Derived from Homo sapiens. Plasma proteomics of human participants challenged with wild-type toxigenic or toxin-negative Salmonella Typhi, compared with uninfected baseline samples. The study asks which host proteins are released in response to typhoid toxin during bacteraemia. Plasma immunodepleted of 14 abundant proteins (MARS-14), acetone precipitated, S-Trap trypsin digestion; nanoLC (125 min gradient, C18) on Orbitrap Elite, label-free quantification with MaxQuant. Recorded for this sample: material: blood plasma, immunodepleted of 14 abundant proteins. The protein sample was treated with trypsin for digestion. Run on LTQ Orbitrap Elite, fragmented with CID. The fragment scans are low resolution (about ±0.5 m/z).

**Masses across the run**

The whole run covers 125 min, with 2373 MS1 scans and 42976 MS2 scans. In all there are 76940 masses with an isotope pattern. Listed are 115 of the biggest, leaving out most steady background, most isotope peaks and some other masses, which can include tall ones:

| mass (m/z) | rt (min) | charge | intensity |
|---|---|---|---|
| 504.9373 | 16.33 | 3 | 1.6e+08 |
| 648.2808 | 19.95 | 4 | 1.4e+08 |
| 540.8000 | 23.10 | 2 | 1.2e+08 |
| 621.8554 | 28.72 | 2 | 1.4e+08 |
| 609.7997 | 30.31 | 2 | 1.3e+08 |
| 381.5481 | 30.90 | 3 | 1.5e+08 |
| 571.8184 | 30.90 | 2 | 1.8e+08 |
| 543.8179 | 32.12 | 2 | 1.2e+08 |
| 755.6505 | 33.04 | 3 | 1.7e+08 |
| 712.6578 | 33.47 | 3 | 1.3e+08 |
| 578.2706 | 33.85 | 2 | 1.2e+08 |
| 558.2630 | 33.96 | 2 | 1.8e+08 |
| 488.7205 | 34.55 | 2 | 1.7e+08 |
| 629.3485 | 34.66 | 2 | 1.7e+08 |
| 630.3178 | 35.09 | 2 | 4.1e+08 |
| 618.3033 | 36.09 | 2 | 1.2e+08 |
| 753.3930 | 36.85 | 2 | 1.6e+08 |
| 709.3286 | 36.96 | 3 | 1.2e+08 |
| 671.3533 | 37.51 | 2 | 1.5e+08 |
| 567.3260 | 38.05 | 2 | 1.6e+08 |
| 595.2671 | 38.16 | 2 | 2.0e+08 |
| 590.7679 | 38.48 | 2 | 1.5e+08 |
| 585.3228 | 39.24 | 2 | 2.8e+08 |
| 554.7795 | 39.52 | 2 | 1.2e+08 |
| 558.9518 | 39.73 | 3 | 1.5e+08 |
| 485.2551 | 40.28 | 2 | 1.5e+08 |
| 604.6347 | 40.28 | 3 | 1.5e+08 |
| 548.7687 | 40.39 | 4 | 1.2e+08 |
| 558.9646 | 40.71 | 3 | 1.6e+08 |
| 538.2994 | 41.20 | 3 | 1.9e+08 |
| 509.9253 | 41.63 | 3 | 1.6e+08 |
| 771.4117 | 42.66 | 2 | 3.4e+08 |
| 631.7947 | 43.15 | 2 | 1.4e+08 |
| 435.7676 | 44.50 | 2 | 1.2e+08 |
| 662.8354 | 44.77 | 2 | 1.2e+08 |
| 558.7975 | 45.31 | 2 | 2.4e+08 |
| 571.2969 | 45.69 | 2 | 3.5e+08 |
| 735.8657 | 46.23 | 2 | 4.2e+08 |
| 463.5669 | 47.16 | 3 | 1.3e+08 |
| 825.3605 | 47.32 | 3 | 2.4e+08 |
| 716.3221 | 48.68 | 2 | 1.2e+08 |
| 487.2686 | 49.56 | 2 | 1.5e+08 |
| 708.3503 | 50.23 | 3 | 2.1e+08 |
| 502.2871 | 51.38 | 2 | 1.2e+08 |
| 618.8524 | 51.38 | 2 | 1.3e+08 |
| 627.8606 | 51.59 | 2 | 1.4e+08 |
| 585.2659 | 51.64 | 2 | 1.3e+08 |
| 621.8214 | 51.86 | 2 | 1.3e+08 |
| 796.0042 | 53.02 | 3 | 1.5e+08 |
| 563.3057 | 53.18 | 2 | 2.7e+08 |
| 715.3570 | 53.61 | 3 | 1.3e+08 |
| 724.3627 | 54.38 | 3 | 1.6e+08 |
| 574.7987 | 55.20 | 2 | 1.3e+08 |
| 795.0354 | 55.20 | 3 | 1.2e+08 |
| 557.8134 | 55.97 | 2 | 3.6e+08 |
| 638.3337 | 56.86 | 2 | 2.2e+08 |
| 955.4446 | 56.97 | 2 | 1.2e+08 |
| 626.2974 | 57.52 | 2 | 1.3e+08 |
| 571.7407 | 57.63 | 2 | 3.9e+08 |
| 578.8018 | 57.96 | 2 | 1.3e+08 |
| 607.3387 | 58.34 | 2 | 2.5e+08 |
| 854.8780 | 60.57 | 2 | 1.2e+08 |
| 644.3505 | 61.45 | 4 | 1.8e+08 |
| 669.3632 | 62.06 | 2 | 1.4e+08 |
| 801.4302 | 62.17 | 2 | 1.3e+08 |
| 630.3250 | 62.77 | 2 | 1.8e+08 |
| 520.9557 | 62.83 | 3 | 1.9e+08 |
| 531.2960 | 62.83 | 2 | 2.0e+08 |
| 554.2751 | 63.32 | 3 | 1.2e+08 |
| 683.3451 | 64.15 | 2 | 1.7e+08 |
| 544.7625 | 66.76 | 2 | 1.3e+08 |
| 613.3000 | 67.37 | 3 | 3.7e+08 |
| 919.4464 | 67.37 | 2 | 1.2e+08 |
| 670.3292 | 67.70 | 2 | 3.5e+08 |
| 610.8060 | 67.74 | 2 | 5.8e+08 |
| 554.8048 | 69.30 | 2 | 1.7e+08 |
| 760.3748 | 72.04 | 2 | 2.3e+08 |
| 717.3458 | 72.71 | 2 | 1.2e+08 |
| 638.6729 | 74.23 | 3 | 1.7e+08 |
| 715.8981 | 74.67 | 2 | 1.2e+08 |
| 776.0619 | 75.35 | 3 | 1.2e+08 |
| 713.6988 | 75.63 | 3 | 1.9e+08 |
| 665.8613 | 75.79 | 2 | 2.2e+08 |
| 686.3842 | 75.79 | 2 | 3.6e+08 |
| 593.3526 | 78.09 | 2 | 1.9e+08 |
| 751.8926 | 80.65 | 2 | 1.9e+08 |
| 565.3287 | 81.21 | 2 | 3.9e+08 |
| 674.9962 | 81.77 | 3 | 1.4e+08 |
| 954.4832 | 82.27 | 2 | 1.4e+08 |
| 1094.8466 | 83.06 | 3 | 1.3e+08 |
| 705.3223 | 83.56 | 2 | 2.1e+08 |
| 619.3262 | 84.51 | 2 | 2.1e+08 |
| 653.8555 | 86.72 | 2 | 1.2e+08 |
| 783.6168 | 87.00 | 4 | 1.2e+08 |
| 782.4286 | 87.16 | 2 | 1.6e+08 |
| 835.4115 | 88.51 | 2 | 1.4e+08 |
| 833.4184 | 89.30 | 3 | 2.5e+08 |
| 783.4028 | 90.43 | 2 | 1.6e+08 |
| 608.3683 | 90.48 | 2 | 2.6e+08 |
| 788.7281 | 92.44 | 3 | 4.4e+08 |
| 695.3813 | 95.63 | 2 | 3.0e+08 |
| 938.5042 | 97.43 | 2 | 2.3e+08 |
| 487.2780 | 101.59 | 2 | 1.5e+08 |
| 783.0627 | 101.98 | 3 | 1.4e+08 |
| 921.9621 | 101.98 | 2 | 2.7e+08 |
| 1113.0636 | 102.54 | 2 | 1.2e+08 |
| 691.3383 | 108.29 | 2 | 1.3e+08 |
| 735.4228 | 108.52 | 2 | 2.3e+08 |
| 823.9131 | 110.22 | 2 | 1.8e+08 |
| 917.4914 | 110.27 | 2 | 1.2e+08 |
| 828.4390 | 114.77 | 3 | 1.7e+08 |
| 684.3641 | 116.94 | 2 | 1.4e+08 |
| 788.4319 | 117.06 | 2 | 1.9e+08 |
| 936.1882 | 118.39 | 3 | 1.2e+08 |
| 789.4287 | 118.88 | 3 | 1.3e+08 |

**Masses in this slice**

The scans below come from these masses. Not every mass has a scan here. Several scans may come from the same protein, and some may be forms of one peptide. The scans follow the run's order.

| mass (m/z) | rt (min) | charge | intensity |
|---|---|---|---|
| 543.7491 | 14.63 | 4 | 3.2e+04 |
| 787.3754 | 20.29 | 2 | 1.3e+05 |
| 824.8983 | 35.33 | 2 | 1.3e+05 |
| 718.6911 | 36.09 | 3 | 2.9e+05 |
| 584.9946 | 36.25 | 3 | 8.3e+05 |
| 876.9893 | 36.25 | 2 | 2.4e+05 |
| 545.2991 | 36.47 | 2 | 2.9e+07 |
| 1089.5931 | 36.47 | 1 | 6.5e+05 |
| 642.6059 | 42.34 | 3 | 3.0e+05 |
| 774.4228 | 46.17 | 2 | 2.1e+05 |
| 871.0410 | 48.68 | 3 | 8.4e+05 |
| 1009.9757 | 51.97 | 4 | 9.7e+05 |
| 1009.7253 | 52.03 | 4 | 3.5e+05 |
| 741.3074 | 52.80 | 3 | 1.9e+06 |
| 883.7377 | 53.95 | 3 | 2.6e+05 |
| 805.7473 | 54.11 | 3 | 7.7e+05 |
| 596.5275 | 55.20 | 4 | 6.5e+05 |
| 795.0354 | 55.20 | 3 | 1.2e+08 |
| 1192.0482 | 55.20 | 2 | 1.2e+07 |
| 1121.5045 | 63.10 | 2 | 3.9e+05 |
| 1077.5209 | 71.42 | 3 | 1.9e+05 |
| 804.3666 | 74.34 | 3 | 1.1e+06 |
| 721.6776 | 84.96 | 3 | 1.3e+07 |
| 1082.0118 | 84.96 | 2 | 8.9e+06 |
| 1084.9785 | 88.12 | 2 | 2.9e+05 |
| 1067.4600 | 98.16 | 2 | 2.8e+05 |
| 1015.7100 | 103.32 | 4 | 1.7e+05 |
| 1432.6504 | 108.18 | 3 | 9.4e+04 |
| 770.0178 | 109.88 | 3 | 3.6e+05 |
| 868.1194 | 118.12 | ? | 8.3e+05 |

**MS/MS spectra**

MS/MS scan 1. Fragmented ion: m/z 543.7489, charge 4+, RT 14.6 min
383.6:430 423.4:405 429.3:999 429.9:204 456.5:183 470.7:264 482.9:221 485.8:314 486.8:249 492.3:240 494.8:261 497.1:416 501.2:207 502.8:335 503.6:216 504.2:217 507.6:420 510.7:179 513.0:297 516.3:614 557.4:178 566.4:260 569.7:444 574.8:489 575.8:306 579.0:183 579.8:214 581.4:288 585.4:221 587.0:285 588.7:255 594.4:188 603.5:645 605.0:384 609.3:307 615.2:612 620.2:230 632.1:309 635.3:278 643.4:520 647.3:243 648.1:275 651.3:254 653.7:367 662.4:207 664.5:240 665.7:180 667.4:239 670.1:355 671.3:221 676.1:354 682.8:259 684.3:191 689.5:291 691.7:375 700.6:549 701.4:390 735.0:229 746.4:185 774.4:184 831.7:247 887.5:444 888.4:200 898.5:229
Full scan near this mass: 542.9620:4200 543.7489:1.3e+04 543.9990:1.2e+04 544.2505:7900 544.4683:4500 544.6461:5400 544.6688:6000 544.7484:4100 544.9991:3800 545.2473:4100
Fragment assignments: y9³⁺ (383.6) | b12³⁺ (502.8) | y4 (504.2) | b8²⁺ (513.0) | y9²⁺ (574.8) | b9²⁺ or y14³⁺ (581.4) | y15³⁺ (615.2) | b10²⁺ (632.1) | y10²⁺ (643.4) | y5 (667.4) | b16³⁺ (676.1) | b11²⁺ (689.5) | b7 (887.5) | b7 isotope (888.4)
Call: (+27.99)-WDTNKVDHHTDKYENNK (confidence 0.75)
Source protein: Coagulation factor XIII A chain (F13A1, P00488), if the peptide is right

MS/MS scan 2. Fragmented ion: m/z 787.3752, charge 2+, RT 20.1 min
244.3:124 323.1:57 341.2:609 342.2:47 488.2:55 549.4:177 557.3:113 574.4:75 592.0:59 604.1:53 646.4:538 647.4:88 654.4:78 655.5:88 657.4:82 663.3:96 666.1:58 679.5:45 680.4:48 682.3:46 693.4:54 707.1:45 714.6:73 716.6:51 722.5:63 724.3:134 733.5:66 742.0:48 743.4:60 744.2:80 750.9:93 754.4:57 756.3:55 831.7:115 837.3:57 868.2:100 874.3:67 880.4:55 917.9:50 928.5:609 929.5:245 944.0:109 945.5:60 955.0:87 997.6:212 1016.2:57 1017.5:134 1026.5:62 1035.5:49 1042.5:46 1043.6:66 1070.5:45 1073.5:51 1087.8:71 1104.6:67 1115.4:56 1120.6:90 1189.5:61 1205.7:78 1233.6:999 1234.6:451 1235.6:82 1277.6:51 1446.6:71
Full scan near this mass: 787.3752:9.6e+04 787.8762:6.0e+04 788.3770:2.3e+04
Fragment assignments: y2 (244.3) | y3 (341.2) | y5 (557.3) | b5 (646.4) | b5 isotope (647.4) | y11²⁺ (680.4) | y6 (743.4) | y8 (928.5) | y8 isotope (929.5) | b8 (1017.5) | y9-NH3 (1026.5) | y9 (1043.6) | b9 (1104.6) | a10 (1205.7) | b10 (1233.6) | b10 isotope (1234.6)
Call: ITC(+57.02)RN(+0.98)GQWSEPPK (confidence 0.90)
Source protein: Complement factor H (CFH, P08603) (or a close relative)

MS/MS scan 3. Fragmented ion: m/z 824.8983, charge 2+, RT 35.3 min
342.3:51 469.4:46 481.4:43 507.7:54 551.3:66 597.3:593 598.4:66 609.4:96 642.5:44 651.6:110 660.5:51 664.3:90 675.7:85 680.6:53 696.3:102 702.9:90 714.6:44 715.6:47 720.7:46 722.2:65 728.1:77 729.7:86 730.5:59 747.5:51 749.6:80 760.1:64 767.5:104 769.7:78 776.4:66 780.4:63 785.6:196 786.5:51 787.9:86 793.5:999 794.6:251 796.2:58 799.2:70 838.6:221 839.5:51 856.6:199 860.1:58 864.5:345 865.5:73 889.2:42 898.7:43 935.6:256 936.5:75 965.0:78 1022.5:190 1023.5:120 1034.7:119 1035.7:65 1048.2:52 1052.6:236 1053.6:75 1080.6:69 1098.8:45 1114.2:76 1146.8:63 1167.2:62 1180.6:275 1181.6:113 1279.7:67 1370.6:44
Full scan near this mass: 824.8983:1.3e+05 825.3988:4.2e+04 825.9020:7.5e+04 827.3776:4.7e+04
Fragment assignments: a4 (342.3) | b5 (469.4) | y5 (597.3) | y5 isotope (598.4) | b7-H2O (609.4) | y6 (696.3) | b8 (714.6) | b9-H2O (767.5) | y7-NH3 (776.4) | b9 (785.6) | b9 isotope (786.5) | y7 (793.5) | y7 isotope (794.6) | b10-H2O (838.6) | b10 (856.6) | y8 (864.5) | y8 isotope (865.5) | y9 or b11-H2O (935.6) | y10 (1022.5) | y10 isotope (1023.5) | b12-H2O (1034.7) | b12 (1052.6) | b12 isotope (1053.6) | y12 (1180.6) | y12 isotope (1181.6) | y13 (1279.7)
Call: VQAAVGTSAAPVPS(+27.99)DNH (confidence 0.85)
Source protein: Apolipoprotein E (APOE, P02649)

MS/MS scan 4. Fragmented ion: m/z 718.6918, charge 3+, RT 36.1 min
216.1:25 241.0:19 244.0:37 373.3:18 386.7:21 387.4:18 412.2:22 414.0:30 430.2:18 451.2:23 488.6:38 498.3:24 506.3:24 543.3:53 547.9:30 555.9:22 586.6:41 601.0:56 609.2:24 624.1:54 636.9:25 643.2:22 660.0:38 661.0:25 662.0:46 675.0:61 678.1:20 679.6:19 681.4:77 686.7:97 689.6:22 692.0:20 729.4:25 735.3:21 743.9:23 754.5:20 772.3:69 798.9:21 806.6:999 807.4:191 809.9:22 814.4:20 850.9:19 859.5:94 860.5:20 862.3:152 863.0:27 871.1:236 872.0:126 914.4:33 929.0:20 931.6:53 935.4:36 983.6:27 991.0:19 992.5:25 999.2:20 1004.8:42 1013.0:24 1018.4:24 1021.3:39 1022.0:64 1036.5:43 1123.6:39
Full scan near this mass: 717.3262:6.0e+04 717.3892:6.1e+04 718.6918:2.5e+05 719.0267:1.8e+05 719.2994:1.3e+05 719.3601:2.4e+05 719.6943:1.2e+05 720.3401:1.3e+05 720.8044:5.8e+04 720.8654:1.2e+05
Fragment assignments: b4 (414.0) | b5 (543.3) | y12²⁺ (636.9) | y14²⁺ (729.4) | y7 (772.3) | y16²⁺ (806.6) | y8 (859.5) | y8 isotope (860.5) | y17-H2O²⁺ or y17-NH3²⁺ (862.3) | y17²⁺ (871.1) | y18²⁺ (935.4) | y19²⁺ (992.5)
Call: LGNQ(+0.98)EPGGQTALKSPPGVC(+57.02)SR (confidence 0.50); or LGN(+0.98)QEPGGQTALKSPPGVC(+57.02)SR (confidence 0.50)
Source protein: Alpha-2-antiplasmin (SERPINF2, P08697)

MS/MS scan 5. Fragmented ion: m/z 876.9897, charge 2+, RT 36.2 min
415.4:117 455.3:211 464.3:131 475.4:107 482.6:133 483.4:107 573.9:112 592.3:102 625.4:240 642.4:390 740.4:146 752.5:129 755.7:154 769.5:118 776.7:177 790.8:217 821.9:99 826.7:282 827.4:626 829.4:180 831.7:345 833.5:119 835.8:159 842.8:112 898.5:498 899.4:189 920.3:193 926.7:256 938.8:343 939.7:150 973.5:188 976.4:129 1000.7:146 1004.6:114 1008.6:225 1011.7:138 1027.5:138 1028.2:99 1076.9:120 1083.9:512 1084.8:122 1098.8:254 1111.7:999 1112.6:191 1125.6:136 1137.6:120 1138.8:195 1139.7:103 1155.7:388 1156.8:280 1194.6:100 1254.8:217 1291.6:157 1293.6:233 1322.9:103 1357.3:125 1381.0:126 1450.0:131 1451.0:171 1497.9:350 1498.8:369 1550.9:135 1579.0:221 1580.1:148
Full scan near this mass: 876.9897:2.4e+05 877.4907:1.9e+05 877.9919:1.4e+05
Fragment assignments: y5-NH3 (625.4) | y5 (642.4) | y6-H2O (752.5) | y7 (827.4) | y8 (898.5) | y8 isotope (899.4) | b10 (926.7) | y9 (1011.7) | y10 (1098.8) | b12 (1111.7) | b12 isotope (1112.6) | y11-H2O (1137.6) | y11 (1155.7) | y11 isotope (1156.8) | y12 (1254.8) | b15 (1450.0) | y15 (1497.9) | y15 isotope (1498.8) | a16 (1550.9) | b16 (1579.0) | b16 isotope (1580.1)
Call: VRAATVGSLAGQPLQER (confidence 0.99)
Source protein: Apolipoprotein E (APOE, P02649)

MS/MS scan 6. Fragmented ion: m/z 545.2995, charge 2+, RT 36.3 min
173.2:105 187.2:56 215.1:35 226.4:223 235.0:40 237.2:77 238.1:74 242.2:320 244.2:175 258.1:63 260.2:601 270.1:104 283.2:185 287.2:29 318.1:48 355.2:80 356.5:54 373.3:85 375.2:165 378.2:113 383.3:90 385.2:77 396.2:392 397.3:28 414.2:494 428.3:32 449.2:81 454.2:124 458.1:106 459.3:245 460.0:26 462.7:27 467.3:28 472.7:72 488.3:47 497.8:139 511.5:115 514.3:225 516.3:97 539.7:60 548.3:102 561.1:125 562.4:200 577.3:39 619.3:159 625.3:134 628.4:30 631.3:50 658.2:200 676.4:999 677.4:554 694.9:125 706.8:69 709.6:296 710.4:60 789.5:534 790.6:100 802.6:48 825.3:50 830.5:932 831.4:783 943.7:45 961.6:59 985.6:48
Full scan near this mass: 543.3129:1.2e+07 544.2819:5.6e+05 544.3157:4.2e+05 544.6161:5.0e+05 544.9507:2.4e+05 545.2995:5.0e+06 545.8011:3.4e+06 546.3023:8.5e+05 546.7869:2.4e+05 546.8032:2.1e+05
Fragment assignments: b2 (173.2) | y2-H2O (242.2) | y2 (260.2) | b3-H2O (283.2) | y3 (375.2) | b4-H2O (396.2) | b4 (414.2) | y8²⁺ (459.3) | y6 (676.4) | y6 isotope (677.4) | y7 (789.5) | y7 isotope (790.6) | b8 (830.5) | b9 (943.7)
Call: GDKLFGPDLK (confidence 0.99)
Source protein: Alpha-2-antiplasmin (SERPINF2, P08697)

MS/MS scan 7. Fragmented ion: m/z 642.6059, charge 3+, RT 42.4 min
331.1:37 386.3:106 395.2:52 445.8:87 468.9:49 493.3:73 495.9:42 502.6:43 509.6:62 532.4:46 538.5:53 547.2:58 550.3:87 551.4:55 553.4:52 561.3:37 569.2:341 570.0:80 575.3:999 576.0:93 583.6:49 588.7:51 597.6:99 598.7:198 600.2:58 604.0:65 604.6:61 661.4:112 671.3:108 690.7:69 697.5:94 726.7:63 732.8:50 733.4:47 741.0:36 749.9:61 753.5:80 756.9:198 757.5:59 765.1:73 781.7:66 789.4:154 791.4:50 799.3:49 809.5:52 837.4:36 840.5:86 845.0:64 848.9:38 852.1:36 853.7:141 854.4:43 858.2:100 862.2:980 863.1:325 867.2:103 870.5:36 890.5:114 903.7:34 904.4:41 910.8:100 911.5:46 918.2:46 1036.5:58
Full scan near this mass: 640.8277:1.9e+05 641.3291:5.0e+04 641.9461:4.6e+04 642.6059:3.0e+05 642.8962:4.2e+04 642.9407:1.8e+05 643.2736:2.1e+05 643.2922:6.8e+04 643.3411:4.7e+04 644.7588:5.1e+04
Fragment assignments: none made
Call: unknown

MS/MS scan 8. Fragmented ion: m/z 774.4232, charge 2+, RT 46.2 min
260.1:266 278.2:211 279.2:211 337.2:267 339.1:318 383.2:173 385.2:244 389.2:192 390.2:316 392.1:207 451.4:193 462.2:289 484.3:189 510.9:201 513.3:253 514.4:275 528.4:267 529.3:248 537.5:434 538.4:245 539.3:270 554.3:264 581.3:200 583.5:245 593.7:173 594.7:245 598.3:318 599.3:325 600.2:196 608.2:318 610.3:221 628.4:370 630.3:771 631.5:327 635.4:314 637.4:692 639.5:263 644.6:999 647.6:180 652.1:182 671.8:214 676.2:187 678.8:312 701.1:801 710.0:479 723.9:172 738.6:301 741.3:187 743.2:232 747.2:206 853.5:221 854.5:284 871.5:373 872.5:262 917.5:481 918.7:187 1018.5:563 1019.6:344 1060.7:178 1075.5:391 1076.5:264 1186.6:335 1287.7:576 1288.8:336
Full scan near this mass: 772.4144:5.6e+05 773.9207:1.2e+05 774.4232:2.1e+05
Fragment assignments: y2 (260.1) | y5 (529.3) | b6 (630.3) | b6 isotope (631.5) | y12²⁺ (671.8) | b7-NH3 (741.3) | b8-H2O (853.5) | b8-NH3 (854.5) | b8 (871.5) | b8 isotope (872.5) | y8 (917.5) | b9 (1018.5) | b9 isotope (1019.6) | b10 (1075.5) | b10 isotope (1076.5) | b12 (1287.7) | b12 isotope (1288.8)
Call: GFPRGDKLFGPDLK isolated at M+1 (confidence 0.99)
Source protein: Alpha-2-antiplasmin (SERPINF2, P08697)

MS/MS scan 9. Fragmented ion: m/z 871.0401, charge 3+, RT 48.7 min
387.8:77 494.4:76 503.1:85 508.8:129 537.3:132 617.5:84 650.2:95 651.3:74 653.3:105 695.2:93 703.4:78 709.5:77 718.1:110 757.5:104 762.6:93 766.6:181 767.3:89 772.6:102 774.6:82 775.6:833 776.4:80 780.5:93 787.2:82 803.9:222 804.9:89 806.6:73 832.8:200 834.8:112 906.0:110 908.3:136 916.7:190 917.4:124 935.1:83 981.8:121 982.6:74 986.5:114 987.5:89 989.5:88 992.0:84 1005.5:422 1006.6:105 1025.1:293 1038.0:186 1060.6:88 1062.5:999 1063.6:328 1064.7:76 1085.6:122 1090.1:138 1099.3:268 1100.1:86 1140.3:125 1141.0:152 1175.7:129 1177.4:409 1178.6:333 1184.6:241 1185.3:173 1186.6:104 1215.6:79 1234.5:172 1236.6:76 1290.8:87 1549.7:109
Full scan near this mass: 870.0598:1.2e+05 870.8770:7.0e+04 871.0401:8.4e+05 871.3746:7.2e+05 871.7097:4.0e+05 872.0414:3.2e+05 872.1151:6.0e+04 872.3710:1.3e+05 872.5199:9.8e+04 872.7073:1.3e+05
Fragment assignments: y4 (537.3) | y5 (650.2) | b13²⁺ (718.1) | b14²⁺ (775.6) | b15²⁺ (803.9) | y22³⁺ (832.8) | y16²⁺ or b17²⁺ (916.7) | b8 (917.4) | b18²⁺ (981.8) | y8 (1005.5) | y8 isotope (1006.6) | y18²⁺ (1025.1) | b19²⁺ (1038.0) | y9 (1062.5) | y9 isotope (1063.6) | y21-H2O²⁺ (1175.7) | y10 (1177.4) | y10 isotope (1178.6) | y21²⁺ (1184.6) | b11 (1234.5) | b14 (1549.7)
Call: DKATFGC(+57.02)HD(-18.01)GYSLDGPEEIEC(+57.02)TK (confidence 0.80)
Source protein: Beta-2-glycoprotein 1 (APOH, P02749), if the peptide is right

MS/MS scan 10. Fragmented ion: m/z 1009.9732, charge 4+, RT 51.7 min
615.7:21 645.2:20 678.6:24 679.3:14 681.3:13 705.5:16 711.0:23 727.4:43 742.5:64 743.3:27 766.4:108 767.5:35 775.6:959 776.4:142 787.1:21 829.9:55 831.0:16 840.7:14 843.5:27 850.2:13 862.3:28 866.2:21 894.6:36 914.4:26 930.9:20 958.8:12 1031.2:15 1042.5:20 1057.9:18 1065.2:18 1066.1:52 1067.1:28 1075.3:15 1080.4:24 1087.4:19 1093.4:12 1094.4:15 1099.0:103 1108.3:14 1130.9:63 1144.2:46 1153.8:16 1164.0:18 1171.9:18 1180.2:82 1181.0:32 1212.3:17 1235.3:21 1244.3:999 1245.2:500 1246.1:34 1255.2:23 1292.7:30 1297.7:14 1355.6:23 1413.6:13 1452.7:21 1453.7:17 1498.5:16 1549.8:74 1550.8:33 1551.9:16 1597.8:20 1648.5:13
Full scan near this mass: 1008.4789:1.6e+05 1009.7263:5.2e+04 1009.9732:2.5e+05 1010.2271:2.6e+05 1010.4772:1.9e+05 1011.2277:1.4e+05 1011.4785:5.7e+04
Fragment assignments: y12²⁺ (678.6) | y6 (742.5) | y6 isotope (743.3) | y14-H2O²⁺ (766.4) | y14²⁺ (775.6) | y7 (843.5) | y8 (914.4) | b31³⁺ (1099.0) | b22²⁺ (1180.2) | b23²⁺ (1244.3) | b24²⁺ (1292.7) | y12 (1355.6) | y13 (1452.7) | y13 isotope (1453.7) | y14 (1549.8) | y14 isotope (1550.8)
Call: SLPMDHPDSSQHGPPFEGQSQVQPPPSQEATPLQQEK isolated at M+1 (confidence 0.35); or SLPMDHPDSSQ(+0.98)HGPPFEGQSQVQPPPSQEATPLQQEK (confidence 0.20); or SLPMDHPDSSQHGPPFEGQSQ(+0.98)VQPPPSQEATPLQQEK (confidence 0.10); or SLPMDHPDSSQHGPPFEGQ(+0.98)SQVQPPPSQEATPLQQEK (confidence 0.10)
Source protein: Extracellular matrix protein 1 (ECM1, Q16610), if the peptide is right

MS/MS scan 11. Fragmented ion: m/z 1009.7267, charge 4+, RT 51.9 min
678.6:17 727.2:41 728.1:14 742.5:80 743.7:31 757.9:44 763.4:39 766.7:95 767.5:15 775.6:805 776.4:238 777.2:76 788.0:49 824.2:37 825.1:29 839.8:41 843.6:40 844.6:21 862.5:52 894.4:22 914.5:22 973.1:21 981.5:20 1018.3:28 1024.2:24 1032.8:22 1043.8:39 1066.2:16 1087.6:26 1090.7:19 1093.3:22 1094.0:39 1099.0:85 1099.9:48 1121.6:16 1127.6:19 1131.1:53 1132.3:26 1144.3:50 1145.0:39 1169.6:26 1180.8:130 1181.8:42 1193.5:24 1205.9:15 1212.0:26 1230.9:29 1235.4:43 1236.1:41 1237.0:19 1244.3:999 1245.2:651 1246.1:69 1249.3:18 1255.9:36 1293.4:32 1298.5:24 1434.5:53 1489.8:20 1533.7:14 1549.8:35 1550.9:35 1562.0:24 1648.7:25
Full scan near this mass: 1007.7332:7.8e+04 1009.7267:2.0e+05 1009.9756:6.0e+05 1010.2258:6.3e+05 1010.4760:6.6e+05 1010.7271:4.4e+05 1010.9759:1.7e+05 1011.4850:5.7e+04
Fragment assignments: y6 (742.5) | y14-H2O²⁺ (766.7) | y14²⁺ (775.6) | y7 (843.6) | y7 isotope (844.6) | y8 (914.5) | y9 (1043.8) | b31³⁺ (1099.0) | b23²⁺ (1244.3) | y14 (1549.8) | y14 isotope (1550.9) | b29²⁺ (1562.0)
Call: SLPMDHPDSSQHGPPFEGQSQVQPPPSQEATPLQQEK (confidence 0.90)
Source protein: Extracellular matrix protein 1 (ECM1, Q16610)

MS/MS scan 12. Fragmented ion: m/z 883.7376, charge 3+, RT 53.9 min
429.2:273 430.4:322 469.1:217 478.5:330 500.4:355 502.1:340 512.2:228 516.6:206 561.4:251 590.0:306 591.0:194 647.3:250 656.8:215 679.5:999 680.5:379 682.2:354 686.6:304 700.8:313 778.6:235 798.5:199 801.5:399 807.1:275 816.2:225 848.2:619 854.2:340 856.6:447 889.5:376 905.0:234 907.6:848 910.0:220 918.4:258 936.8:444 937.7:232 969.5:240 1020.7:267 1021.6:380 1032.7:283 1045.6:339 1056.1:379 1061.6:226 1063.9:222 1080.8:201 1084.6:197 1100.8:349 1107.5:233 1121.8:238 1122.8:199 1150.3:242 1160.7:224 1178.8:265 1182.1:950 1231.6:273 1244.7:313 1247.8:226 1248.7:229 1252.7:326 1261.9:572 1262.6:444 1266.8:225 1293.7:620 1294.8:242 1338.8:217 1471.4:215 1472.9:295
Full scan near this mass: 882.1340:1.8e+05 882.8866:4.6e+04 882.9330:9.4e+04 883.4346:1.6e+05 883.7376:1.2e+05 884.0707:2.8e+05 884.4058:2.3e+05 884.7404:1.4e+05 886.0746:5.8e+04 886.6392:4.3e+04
Fragment assignments: b8²⁺ (478.5) | y9²⁺ (561.4) | y11²⁺ (647.3) | y5 (679.5) | y5 isotope (680.5) | y6 (778.6) | y14²⁺ (848.2) | y7 (907.6) | b16²⁺ (936.8) | y8 (1020.7) | y18²⁺ (1056.1) | y9 (1121.8) | y9 isotope (1122.8) | y10-H2O (1160.7) | y10 or b20²⁺ (1178.8) | y11 (1293.7) | y11 isotope (1294.8)
Call: KC(+57.02)SYTEDAQC(+57.02)IDGTIEVPKC(+57.02)FK (confidence 0.90)
Source protein: Beta-2-glycoprotein 1 (APOH, P02749)

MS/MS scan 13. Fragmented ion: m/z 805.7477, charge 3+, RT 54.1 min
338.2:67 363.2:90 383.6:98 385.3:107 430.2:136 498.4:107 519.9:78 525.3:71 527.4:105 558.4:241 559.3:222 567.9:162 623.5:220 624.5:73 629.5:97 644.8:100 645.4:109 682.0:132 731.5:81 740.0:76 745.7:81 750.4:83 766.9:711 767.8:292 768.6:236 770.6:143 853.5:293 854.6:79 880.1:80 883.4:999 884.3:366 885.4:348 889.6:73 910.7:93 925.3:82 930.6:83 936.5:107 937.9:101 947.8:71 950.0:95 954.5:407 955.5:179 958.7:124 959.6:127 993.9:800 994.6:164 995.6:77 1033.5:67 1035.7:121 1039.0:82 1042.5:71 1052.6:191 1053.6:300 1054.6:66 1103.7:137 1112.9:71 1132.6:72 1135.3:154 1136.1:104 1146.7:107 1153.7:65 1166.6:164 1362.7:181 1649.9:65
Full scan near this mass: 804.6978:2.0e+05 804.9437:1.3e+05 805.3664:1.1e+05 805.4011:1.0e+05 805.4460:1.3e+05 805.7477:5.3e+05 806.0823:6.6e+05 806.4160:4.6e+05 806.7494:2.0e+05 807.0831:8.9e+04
Fragment assignments: y4 (430.2) | y10²⁺ (527.4) | y11-H2O²⁺ (567.9) | b5-NH3 or b11-H2O²⁺ (623.5) | y6 (629.5) | y18³⁺ (644.8) | b12²⁺ (682.0) | b13²⁺ (731.5) | b6-H2O (750.4) | y15²⁺ (766.9) | y8 (853.5) | y8 isotope (854.6) | b7 (883.4) | b7 isotope (884.3) | y9-H2O (936.5) | y9 (954.5) | y9 isotope (955.5) | b18²⁺ (993.9) | y10-H2O (1035.7) | b19²⁺ (1042.5) | y10 (1053.6) | y10 isotope (1054.6) | b21²⁺ (1135.3) | b10-H2O (1146.7) | b12 (1362.7) | b15 (1649.9)
Call: (+27.99)-NILDRQDPPSVVVTSHQAPGEK (confidence 0.40)
Source protein: Zinc-alpha-2-glycoprotein (AZGP1, P25311), if the peptide is right

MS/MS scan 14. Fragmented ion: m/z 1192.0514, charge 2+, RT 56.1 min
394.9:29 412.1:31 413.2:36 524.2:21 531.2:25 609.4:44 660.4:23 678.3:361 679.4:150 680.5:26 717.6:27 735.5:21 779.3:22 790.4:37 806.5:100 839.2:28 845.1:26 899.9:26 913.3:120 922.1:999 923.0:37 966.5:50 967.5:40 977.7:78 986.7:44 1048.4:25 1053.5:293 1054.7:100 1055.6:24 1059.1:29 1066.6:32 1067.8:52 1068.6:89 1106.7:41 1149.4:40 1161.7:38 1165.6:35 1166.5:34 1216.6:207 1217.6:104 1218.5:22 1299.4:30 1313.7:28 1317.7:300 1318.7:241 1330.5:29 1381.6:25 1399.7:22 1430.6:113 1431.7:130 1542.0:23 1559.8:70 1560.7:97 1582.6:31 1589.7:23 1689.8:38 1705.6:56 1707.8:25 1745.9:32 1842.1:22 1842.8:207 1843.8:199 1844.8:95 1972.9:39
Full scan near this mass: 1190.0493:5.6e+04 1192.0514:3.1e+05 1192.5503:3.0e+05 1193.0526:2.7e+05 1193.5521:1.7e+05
Fragment assignments: b3 (412.1) | y4 (524.2) | y6-H2O (660.4) | y6 (678.3) | y6 isotope (679.4) | y7 (806.5) | y16²⁺ (922.1) | y8 (966.5) | b9-H2O (1048.4) | y9 (1053.5) | y9 isotope (1054.7) | b9 (1066.6) | y10 (1216.6) | y10 isotope (1217.6) | y11 (1317.7) | y11 isotope (1318.7) | b11 (1330.5) | b12-H2O (1399.7) | y12 (1430.6) | y13 (1559.8) | b14 (1705.6) | y15 (1745.9) | y16 (1842.8) | y16 isotope (1843.8)
Call: TFYEPGEEITYSC(+57.02)KPGYVSR (confidence 0.99)
Source protein: Beta-2-glycoprotein 1 (APOH, P02749)

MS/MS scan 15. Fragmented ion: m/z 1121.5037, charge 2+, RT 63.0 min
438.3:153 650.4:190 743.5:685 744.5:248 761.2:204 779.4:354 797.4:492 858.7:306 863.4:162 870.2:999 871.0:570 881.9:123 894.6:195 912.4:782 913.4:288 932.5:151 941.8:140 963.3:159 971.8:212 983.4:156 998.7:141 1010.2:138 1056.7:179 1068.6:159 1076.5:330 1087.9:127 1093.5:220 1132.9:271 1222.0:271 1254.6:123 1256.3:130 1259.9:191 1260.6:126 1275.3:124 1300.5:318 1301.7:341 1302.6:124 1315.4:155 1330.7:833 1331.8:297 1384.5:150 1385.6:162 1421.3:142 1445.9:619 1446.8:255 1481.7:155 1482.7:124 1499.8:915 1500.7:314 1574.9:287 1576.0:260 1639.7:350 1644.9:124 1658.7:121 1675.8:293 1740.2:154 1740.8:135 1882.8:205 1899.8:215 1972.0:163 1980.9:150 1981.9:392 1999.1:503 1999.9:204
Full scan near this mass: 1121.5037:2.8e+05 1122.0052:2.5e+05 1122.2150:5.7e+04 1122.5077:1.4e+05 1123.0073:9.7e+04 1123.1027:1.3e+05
Fragment assignments: b5-H2O (650.4) | y7 (743.5) | y7 isotope (744.5) | b6 (797.4) | y8 (858.7) | b7-H2O (894.6) | b7 (912.4) | b7 isotope (913.4) | y9 (971.8) | b8 (983.4) | b9-H2O (1093.5) | b10-NH3 (1254.6) | y11 (1259.9) | y12 (1330.7) | y12 isotope (1331.8) | b11 (1384.5) | b11 isotope (1385.6) | y13 (1445.9) | y13 isotope (1446.8) | b12-H2O (1481.7) | b12 (1499.8) | b12 isotope (1500.7) | y14 (1574.9) | y14 isotope (1576.0) | b14-H2O (1639.7) | y15 (1675.8) | b16-NH3 (1882.8) | b16 (1899.8) | b17-H2O (1980.9) | b17-NH3 (1981.9) | b17 (1999.1)
Call: (+27.99)-KC(+57.02)SYTEDAQC(+57.02)IDGTIEVPK (confidence 0.65); or K(+27.99)C(+57.02)SYTEDAQC(+57.02)IDGTIEVPK (confidence 0.10); or KC(+57.02)S(+27.99)YTEDAQC(+57.02)IDGTIEVPK (confidence 0.10)
Source protein: Beta-2-glycoprotein 1 (APOH, P02749)

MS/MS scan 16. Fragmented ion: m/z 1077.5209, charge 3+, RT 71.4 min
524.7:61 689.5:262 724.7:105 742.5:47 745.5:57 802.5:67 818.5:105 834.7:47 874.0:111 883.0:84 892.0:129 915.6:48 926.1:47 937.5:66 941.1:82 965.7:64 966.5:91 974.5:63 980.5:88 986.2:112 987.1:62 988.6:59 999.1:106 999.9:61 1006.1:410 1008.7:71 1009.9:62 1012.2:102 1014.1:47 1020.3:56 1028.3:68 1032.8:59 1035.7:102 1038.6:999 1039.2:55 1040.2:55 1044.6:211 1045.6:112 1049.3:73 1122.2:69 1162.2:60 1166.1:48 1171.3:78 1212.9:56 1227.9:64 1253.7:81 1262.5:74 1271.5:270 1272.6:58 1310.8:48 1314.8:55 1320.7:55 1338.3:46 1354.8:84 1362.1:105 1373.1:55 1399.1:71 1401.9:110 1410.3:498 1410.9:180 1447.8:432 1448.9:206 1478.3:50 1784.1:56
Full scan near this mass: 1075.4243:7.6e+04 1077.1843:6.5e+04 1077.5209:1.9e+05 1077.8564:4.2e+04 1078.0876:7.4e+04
Fragment assignments: y6 (689.5) | y13²⁺ (724.7) | y7 (802.5) | b15-H2O²⁺ (883.0) | b15²⁺ (892.0) | y26³⁺ or b26³⁺ (986.2) | b19²⁺ (1122.2) | b22²⁺ (1271.5) | b23-H2O²⁺ (1310.8) | y24²⁺ (1362.1) | y25²⁺ (1410.3) | y13 (1447.8) | y13 isotope (1448.9) | b26²⁺ (1478.3)
Call: WSHPPSC(+57.02)IKTDC(+57.02)LSLPSFENAIPMGEKK isolated at M+1 (confidence 0.85)
Source protein: Complement factor H (CFH, P08603)

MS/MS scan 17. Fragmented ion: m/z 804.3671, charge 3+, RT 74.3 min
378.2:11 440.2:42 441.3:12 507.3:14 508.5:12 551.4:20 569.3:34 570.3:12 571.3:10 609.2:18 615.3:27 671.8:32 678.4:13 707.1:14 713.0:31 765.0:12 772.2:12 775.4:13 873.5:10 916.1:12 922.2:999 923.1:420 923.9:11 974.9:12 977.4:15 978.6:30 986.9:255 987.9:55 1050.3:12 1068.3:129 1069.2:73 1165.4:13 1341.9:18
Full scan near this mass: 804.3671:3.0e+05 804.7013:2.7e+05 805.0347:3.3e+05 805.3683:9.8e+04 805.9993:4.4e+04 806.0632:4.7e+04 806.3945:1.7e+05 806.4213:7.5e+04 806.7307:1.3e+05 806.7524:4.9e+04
Fragment assignments: b3 (440.2) | b3 isotope (441.3) | b4-H2O (551.4) | b4 (569.3) | b4 isotope (570.3) | y16³⁺ (615.3) | y16²⁺ (922.2) | y17²⁺ (986.9) | y18²⁺ (1068.3)
Call: (+27.99)-TFYEPGEEITYSC(+57.02)KPGYVSR (confidence 0.35)
Source protein: Beta-2-glycoprotein 1 (APOH, P02749), if the peptide is right

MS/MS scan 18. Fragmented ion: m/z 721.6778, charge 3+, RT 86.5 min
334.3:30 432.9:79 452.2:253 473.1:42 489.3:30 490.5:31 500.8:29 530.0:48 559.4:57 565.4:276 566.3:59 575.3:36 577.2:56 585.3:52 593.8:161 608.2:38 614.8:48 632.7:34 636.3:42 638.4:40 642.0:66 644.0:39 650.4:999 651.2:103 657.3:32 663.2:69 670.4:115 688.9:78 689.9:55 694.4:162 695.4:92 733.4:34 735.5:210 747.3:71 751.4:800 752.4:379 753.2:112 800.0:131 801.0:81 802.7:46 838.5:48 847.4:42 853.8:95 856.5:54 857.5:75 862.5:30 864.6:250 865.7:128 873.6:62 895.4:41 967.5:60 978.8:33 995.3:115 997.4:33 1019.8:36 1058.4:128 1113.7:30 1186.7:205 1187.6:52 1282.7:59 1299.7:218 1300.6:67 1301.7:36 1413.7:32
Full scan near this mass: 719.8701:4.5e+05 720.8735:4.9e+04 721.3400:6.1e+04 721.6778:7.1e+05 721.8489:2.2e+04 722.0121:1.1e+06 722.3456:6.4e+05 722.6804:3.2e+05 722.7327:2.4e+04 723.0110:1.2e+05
Fragment assignments: b3 (334.3) | y7²⁺ (432.9) | y3 (452.2) | y8²⁺ (489.3) | y4 (565.4) | y4 isotope (566.3) | b5-H2O (577.2) | b10²⁺ (593.8) | b11²⁺ (650.4) | y5 (694.4) | y5 isotope (695.4) | y6-H2O (733.4) | b13²⁺ (735.5) | y6 (751.4) | y6 isotope (752.4) | b14²⁺ (800.0) | b7 (838.5) | y7 (864.6) | y7 isotope (865.7) | b8 (895.4) | b17²⁺ (995.3) | b9 (1058.4) | b11 (1299.7) | b11 isotope (1300.6)
Call: AVYTC(+57.02)NEGYQLLGEINYR (confidence 0.99)
Source protein: Complement factor H (CFH, P08603)

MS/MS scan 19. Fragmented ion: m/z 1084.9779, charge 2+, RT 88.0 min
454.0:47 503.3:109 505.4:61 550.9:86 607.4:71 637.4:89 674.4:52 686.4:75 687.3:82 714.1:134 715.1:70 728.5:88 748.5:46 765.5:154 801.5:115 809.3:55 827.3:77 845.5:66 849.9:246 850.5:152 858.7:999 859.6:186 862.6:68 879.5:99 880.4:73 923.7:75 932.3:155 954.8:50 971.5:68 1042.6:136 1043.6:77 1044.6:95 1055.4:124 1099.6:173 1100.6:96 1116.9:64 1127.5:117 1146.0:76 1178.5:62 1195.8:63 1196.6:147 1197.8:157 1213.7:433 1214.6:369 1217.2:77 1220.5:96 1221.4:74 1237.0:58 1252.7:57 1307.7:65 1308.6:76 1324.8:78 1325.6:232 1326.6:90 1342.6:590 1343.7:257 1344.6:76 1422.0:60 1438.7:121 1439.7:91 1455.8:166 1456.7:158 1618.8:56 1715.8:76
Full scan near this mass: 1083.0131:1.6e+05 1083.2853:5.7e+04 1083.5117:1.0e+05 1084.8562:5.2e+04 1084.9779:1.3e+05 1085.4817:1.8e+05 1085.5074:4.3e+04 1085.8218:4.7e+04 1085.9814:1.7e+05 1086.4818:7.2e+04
Fragment assignments: y4-H2O (505.4) | y10²⁺ (607.4) | y5 (637.4) | a5 (686.4) | y12²⁺ (728.5) | y6-NH3 (748.5) | y6 (765.5) | b6-H2O (809.3) | b6 (827.3) | y14²⁺ (858.7) | y7-NH3 (862.6) | y7 (879.5) | y15²⁺ (932.3) | y8 (1042.6) | y8 isotope (1043.6) | y9 (1099.6) | y9 isotope (1100.6) | b9 (1127.5) | y10-NH3 (1196.6) | y10 (1213.7) | y10 isotope (1214.6) | y11-H2O (1324.8) | y11-NH3 (1325.6) | y11-NH3 isotope (1326.6) | y11 (1342.6) | y11 isotope (1343.7) | y12-NH3 (1438.7) | y12-NH3 isotope (1439.7) | y12 (1455.8) | y12 isotope (1456.7) | y13 (1618.8) | y14 (1715.8)
Call: C(+39.99)YFPYLENGYNQNYGRK (confidence 0.75)
Source protein: Complement factor H (CFH, P08603) (or a close relative), if the peptide is right

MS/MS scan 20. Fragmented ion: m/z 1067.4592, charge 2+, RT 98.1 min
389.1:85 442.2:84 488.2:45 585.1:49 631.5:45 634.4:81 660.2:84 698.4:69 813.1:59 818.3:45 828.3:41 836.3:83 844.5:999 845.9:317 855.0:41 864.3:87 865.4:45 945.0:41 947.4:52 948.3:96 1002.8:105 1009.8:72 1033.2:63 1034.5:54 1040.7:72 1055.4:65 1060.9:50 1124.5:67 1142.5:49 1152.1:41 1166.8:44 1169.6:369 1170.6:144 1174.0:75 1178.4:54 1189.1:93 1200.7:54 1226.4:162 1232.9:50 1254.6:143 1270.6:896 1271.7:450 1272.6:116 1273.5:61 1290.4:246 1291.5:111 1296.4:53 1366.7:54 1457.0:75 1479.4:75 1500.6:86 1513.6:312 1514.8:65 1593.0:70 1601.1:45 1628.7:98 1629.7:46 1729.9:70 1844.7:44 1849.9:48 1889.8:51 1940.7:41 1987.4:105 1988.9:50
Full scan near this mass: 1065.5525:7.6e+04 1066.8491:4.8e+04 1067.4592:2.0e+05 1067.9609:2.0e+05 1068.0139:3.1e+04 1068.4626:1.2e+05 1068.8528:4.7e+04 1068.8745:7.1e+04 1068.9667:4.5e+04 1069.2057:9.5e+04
Fragment assignments: b4-H2O (488.2) | y5 (634.4) | b6-H2O (660.2) | a7 (836.3) | y7 (844.5) | b7 (864.3) | b8-H2O (947.4) | b8-NH3 (948.3) | y17²⁺ (1002.8) | y10 (1169.6) | y10 isotope (1170.6) | y11 (1270.6) | y11 isotope (1271.7) | b11 (1290.4) | b11 isotope (1291.5) | b13 (1500.6) | y13 (1513.6) | y13 isotope (1514.8) | y14 (1628.7) | y14 isotope (1629.7) | y15 (1729.9) | y16 (1844.7)
Call: EC(+57.02)DTDGWTN(-17.03)DIPIC(+57.02)EVVK (confidence 0.65)
Source protein: Complement factor H (CFH, P08603), if the peptide is right

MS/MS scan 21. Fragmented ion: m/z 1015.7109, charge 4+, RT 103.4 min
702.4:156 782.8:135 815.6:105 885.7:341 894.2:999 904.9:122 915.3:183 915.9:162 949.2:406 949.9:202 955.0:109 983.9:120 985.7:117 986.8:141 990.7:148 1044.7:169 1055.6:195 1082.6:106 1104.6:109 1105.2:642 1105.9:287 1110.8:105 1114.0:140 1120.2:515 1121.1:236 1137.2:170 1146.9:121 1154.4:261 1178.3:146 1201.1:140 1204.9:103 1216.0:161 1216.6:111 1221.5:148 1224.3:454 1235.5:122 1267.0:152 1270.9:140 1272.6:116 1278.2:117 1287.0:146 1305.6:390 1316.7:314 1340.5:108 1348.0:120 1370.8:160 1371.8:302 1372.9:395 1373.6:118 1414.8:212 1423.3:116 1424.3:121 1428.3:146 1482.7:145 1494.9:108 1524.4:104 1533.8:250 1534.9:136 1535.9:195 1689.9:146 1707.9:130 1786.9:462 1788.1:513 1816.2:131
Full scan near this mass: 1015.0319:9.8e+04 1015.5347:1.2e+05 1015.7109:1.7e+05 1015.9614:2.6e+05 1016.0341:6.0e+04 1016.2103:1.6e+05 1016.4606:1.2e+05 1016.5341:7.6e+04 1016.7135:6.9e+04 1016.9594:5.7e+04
Fragment assignments: y7 (702.4) | y8 (815.6) | b16²⁺ (894.2) | y18²⁺ or b17²⁺ (986.8) | b18²⁺ (1044.7) | y20²⁺ (1137.2) | b21²⁺ (1216.0) | b25²⁺ (1414.8) | b26²⁺ (1494.9) | b30²⁺ (1707.9) | b16 (1786.9) | b31²⁺ (1788.1) | b32²⁺ (1816.2)
Call: VEIWHGGSWGTVC(+57.02)DDSWDLDDAQVVC(+57.02)QQLGC(+57.02)GPALK isolated at M+1 (confidence 0.85)
Source protein: Scavenger receptor cysteine-rich type 1 protein M130 (CD163, Q86VB7)

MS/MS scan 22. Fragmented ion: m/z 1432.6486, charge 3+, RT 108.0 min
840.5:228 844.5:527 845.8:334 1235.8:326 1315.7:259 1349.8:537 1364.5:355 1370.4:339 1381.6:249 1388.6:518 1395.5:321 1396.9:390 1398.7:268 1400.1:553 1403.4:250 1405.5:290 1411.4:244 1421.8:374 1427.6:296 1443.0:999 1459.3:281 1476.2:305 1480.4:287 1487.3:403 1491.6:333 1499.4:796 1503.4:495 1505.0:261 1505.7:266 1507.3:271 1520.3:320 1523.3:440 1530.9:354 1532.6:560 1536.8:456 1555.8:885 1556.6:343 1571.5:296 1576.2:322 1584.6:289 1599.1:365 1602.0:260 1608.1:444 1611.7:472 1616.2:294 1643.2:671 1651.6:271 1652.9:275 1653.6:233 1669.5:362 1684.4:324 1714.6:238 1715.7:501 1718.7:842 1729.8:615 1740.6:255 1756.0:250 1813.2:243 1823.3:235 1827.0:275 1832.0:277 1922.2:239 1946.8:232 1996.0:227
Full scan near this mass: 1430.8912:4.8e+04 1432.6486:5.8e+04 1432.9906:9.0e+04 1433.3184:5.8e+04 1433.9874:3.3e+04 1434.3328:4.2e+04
Fragment assignments: y7 (844.5) | y20²⁺ (1235.8) | y22²⁺ (1349.8) | y24²⁺ (1443.0) | y25²⁺ (1499.4) | b25²⁺ (1505.0) | y13 (1530.9) | y26²⁺ or b26²⁺ (1555.8) | y29²⁺ (1729.8) | b16 (1827.0) | b31²⁺ (1832.0)
Call: AVYTC(+57.02)NEGYQLLGEIN(+0.98)YREC(+57.02)DTDGWTNDIPIC(+57.02)EVVK (confidence 0.75); or AVYTC(+57.02)NEGYQLLGEINYREC(+57.02)DTDGWTN(+0.98)DIPIC(+57.02)EVVK (confidence 0.05)
Source protein: Complement factor H (CFH, P08603)

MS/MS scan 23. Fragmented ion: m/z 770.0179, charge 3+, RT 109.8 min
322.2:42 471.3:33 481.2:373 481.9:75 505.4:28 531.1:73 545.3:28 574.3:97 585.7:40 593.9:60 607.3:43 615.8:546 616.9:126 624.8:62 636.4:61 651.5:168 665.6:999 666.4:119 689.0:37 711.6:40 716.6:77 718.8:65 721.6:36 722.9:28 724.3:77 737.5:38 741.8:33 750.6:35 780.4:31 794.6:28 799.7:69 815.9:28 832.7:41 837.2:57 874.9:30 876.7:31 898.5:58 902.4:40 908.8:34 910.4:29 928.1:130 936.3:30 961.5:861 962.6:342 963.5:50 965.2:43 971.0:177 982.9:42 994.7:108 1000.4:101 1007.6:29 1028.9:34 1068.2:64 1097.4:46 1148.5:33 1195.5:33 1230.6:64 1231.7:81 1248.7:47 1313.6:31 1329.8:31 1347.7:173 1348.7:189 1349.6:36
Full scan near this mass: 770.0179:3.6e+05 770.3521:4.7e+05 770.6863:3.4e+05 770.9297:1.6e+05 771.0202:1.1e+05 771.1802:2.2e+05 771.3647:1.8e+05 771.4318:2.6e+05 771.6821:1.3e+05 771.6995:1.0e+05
Fragment assignments: y8²⁺ (481.2) | y4 (505.4) | y9²⁺ (531.1) | b9²⁺ (574.3) | b10-H2O²⁺ (615.8) | b10²⁺ (624.8) | y5 (636.4) | b11-H2O²⁺ (665.6) | y12²⁺ (718.8) | b12²⁺ (722.9) | b15²⁺ (902.4) | y8 (961.5) | y8 isotope (962.6) | b8 (1000.4) | b10-H2O (1230.6) | b10 (1248.7) | b11 (1347.7)
Call: (+27.99)-DSFHLDEQFTVPVEMMQAR (confidence 0.75); or DS(+27.99)FHLDEQFTVPVEMMQAR (confidence 0.15)
Source protein: Alpha-2-antiplasmin (SERPINF2, P08697)

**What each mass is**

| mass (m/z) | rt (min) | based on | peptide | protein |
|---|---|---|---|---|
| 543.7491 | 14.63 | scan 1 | (+27.99)-WDTNKVDHHTDKYENNK (uncertain) | F13A1, if the peptide is right |
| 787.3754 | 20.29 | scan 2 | ITC(+57.02)RN(+0.98)GQWSEPPK | CFH (or a close relative) |
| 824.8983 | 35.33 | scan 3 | VQAAVGTSAAPVPS(+27.99)DNH | APOE |
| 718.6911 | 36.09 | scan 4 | LGNQ(+0.98)EPGGQTALKSPPGVC(+57.02)SR (site uncertain) | SERPINF2 |
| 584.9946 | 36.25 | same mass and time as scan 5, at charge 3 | VRAATVGSLAGQPLQER | APOE |
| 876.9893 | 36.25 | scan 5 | VRAATVGSLAGQPLQER | APOE |
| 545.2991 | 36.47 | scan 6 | GDKLFGPDLK | SERPINF2 |
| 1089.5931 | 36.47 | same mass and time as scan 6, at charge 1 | GDKLFGPDLK | SERPINF2 |
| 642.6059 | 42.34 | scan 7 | unlabelled | - |
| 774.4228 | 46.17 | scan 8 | GFPRGDKLFGPDLK isolated at M+1 | SERPINF2 |
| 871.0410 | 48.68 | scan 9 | DKATFGC(+57.02)HD(-18.01)GYSLDGPEEIEC(+57.02)TK (uncertain) | APOH, if the peptide is right |
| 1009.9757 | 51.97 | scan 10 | SLPMDHPDSSQHGPPFEGQSQVQPPPSQEATPLQQEK isolated at M+1 (only a guess) | ECM1, if the peptide is right |
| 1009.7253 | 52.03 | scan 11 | SLPMDHPDSSQHGPPFEGQSQVQPPPSQEATPLQQEK | ECM1 |
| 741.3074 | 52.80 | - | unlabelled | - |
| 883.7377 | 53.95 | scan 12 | KC(+57.02)SYTEDAQC(+57.02)IDGTIEVPKC(+57.02)FK | APOH |
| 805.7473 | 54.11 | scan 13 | (+27.99)-NILDRQDPPSVVVTSHQAPGEK (only a guess) | AZGP1, if the peptide is right |
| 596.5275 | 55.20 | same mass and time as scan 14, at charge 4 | TFYEPGEEITYSC(+57.02)KPGYVSR | APOH |
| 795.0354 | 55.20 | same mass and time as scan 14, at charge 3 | TFYEPGEEITYSC(+57.02)KPGYVSR | APOH |
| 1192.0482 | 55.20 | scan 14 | TFYEPGEEITYSC(+57.02)KPGYVSR | APOH |
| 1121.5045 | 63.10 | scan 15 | (+27.99)-KC(+57.02)SYTEDAQC(+57.02)IDGTIEVPK (site uncertain) | APOH |
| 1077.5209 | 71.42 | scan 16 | WSHPPSC(+57.02)IKTDC(+57.02)LSLPSFENAIPMGEKK isolated at M+1 | CFH |
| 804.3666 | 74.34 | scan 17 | (+27.99)-TFYEPGEEITYSC(+57.02)KPGYVSR (only a guess) | APOH, if the peptide is right |
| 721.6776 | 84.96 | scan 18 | AVYTC(+57.02)NEGYQLLGEINYR | CFH |
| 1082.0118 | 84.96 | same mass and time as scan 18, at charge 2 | AVYTC(+57.02)NEGYQLLGEINYR | CFH |
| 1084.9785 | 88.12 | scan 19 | C(+39.99)YFPYLENGYNQNYGRK (uncertain) | CFH (or a close relative), if the peptide is right |
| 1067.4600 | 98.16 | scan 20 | EC(+57.02)DTDGWTN(-17.03)DIPIC(+57.02)EVVK (uncertain) | CFH, if the peptide is right |
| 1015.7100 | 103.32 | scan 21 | VEIWHGGSWGTVC(+57.02)DDSWDLDDAQVVC(+57.02)QQLGC(+57.02)GPALK isolated at M+1 | CD163 |
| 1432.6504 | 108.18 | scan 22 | AVYTC(+57.02)NEGYQLLGEIN(+0.98)YREC(+57.02)DTDGWTNDIPIC(+57.02)EVVK (site uncertain) | CFH |
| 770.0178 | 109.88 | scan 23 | (+27.99)-DSFHLDEQFTVPVEMMQAR (site uncertain) | SERPINF2 |
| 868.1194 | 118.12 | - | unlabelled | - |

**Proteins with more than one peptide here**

- Scans 2, 16, 18 and 22: 4 peptides of Complement factor H (CFH, P08603). These scans cover residues 110-145, 978-1005 and 1150-1162 of its 1231 residues. 1 of the peptides could also come from a close relative. Scans 19 and 20 may belong here too.
- Scans 3 and 5: 2 peptides of Apolipoprotein E (APOE, P02649). These scans cover residues 208-224 and 301-317 of its 317 residues.
- Scans 4, 6, 8 and 23: 4 peptides of Alpha-2-antiplasmin (SERPINF2, P08697). These scans cover residues 52-72, 253-271 and 462-475 of its 491 residues.
- Scans 12, 14 and 15: 3 peptides of Beta-2-glycoprotein 1 (APOH, P02749). These scans cover residues 39-58 and 306-327 of its 345 residues. Scans 9 and 17 may belong here too.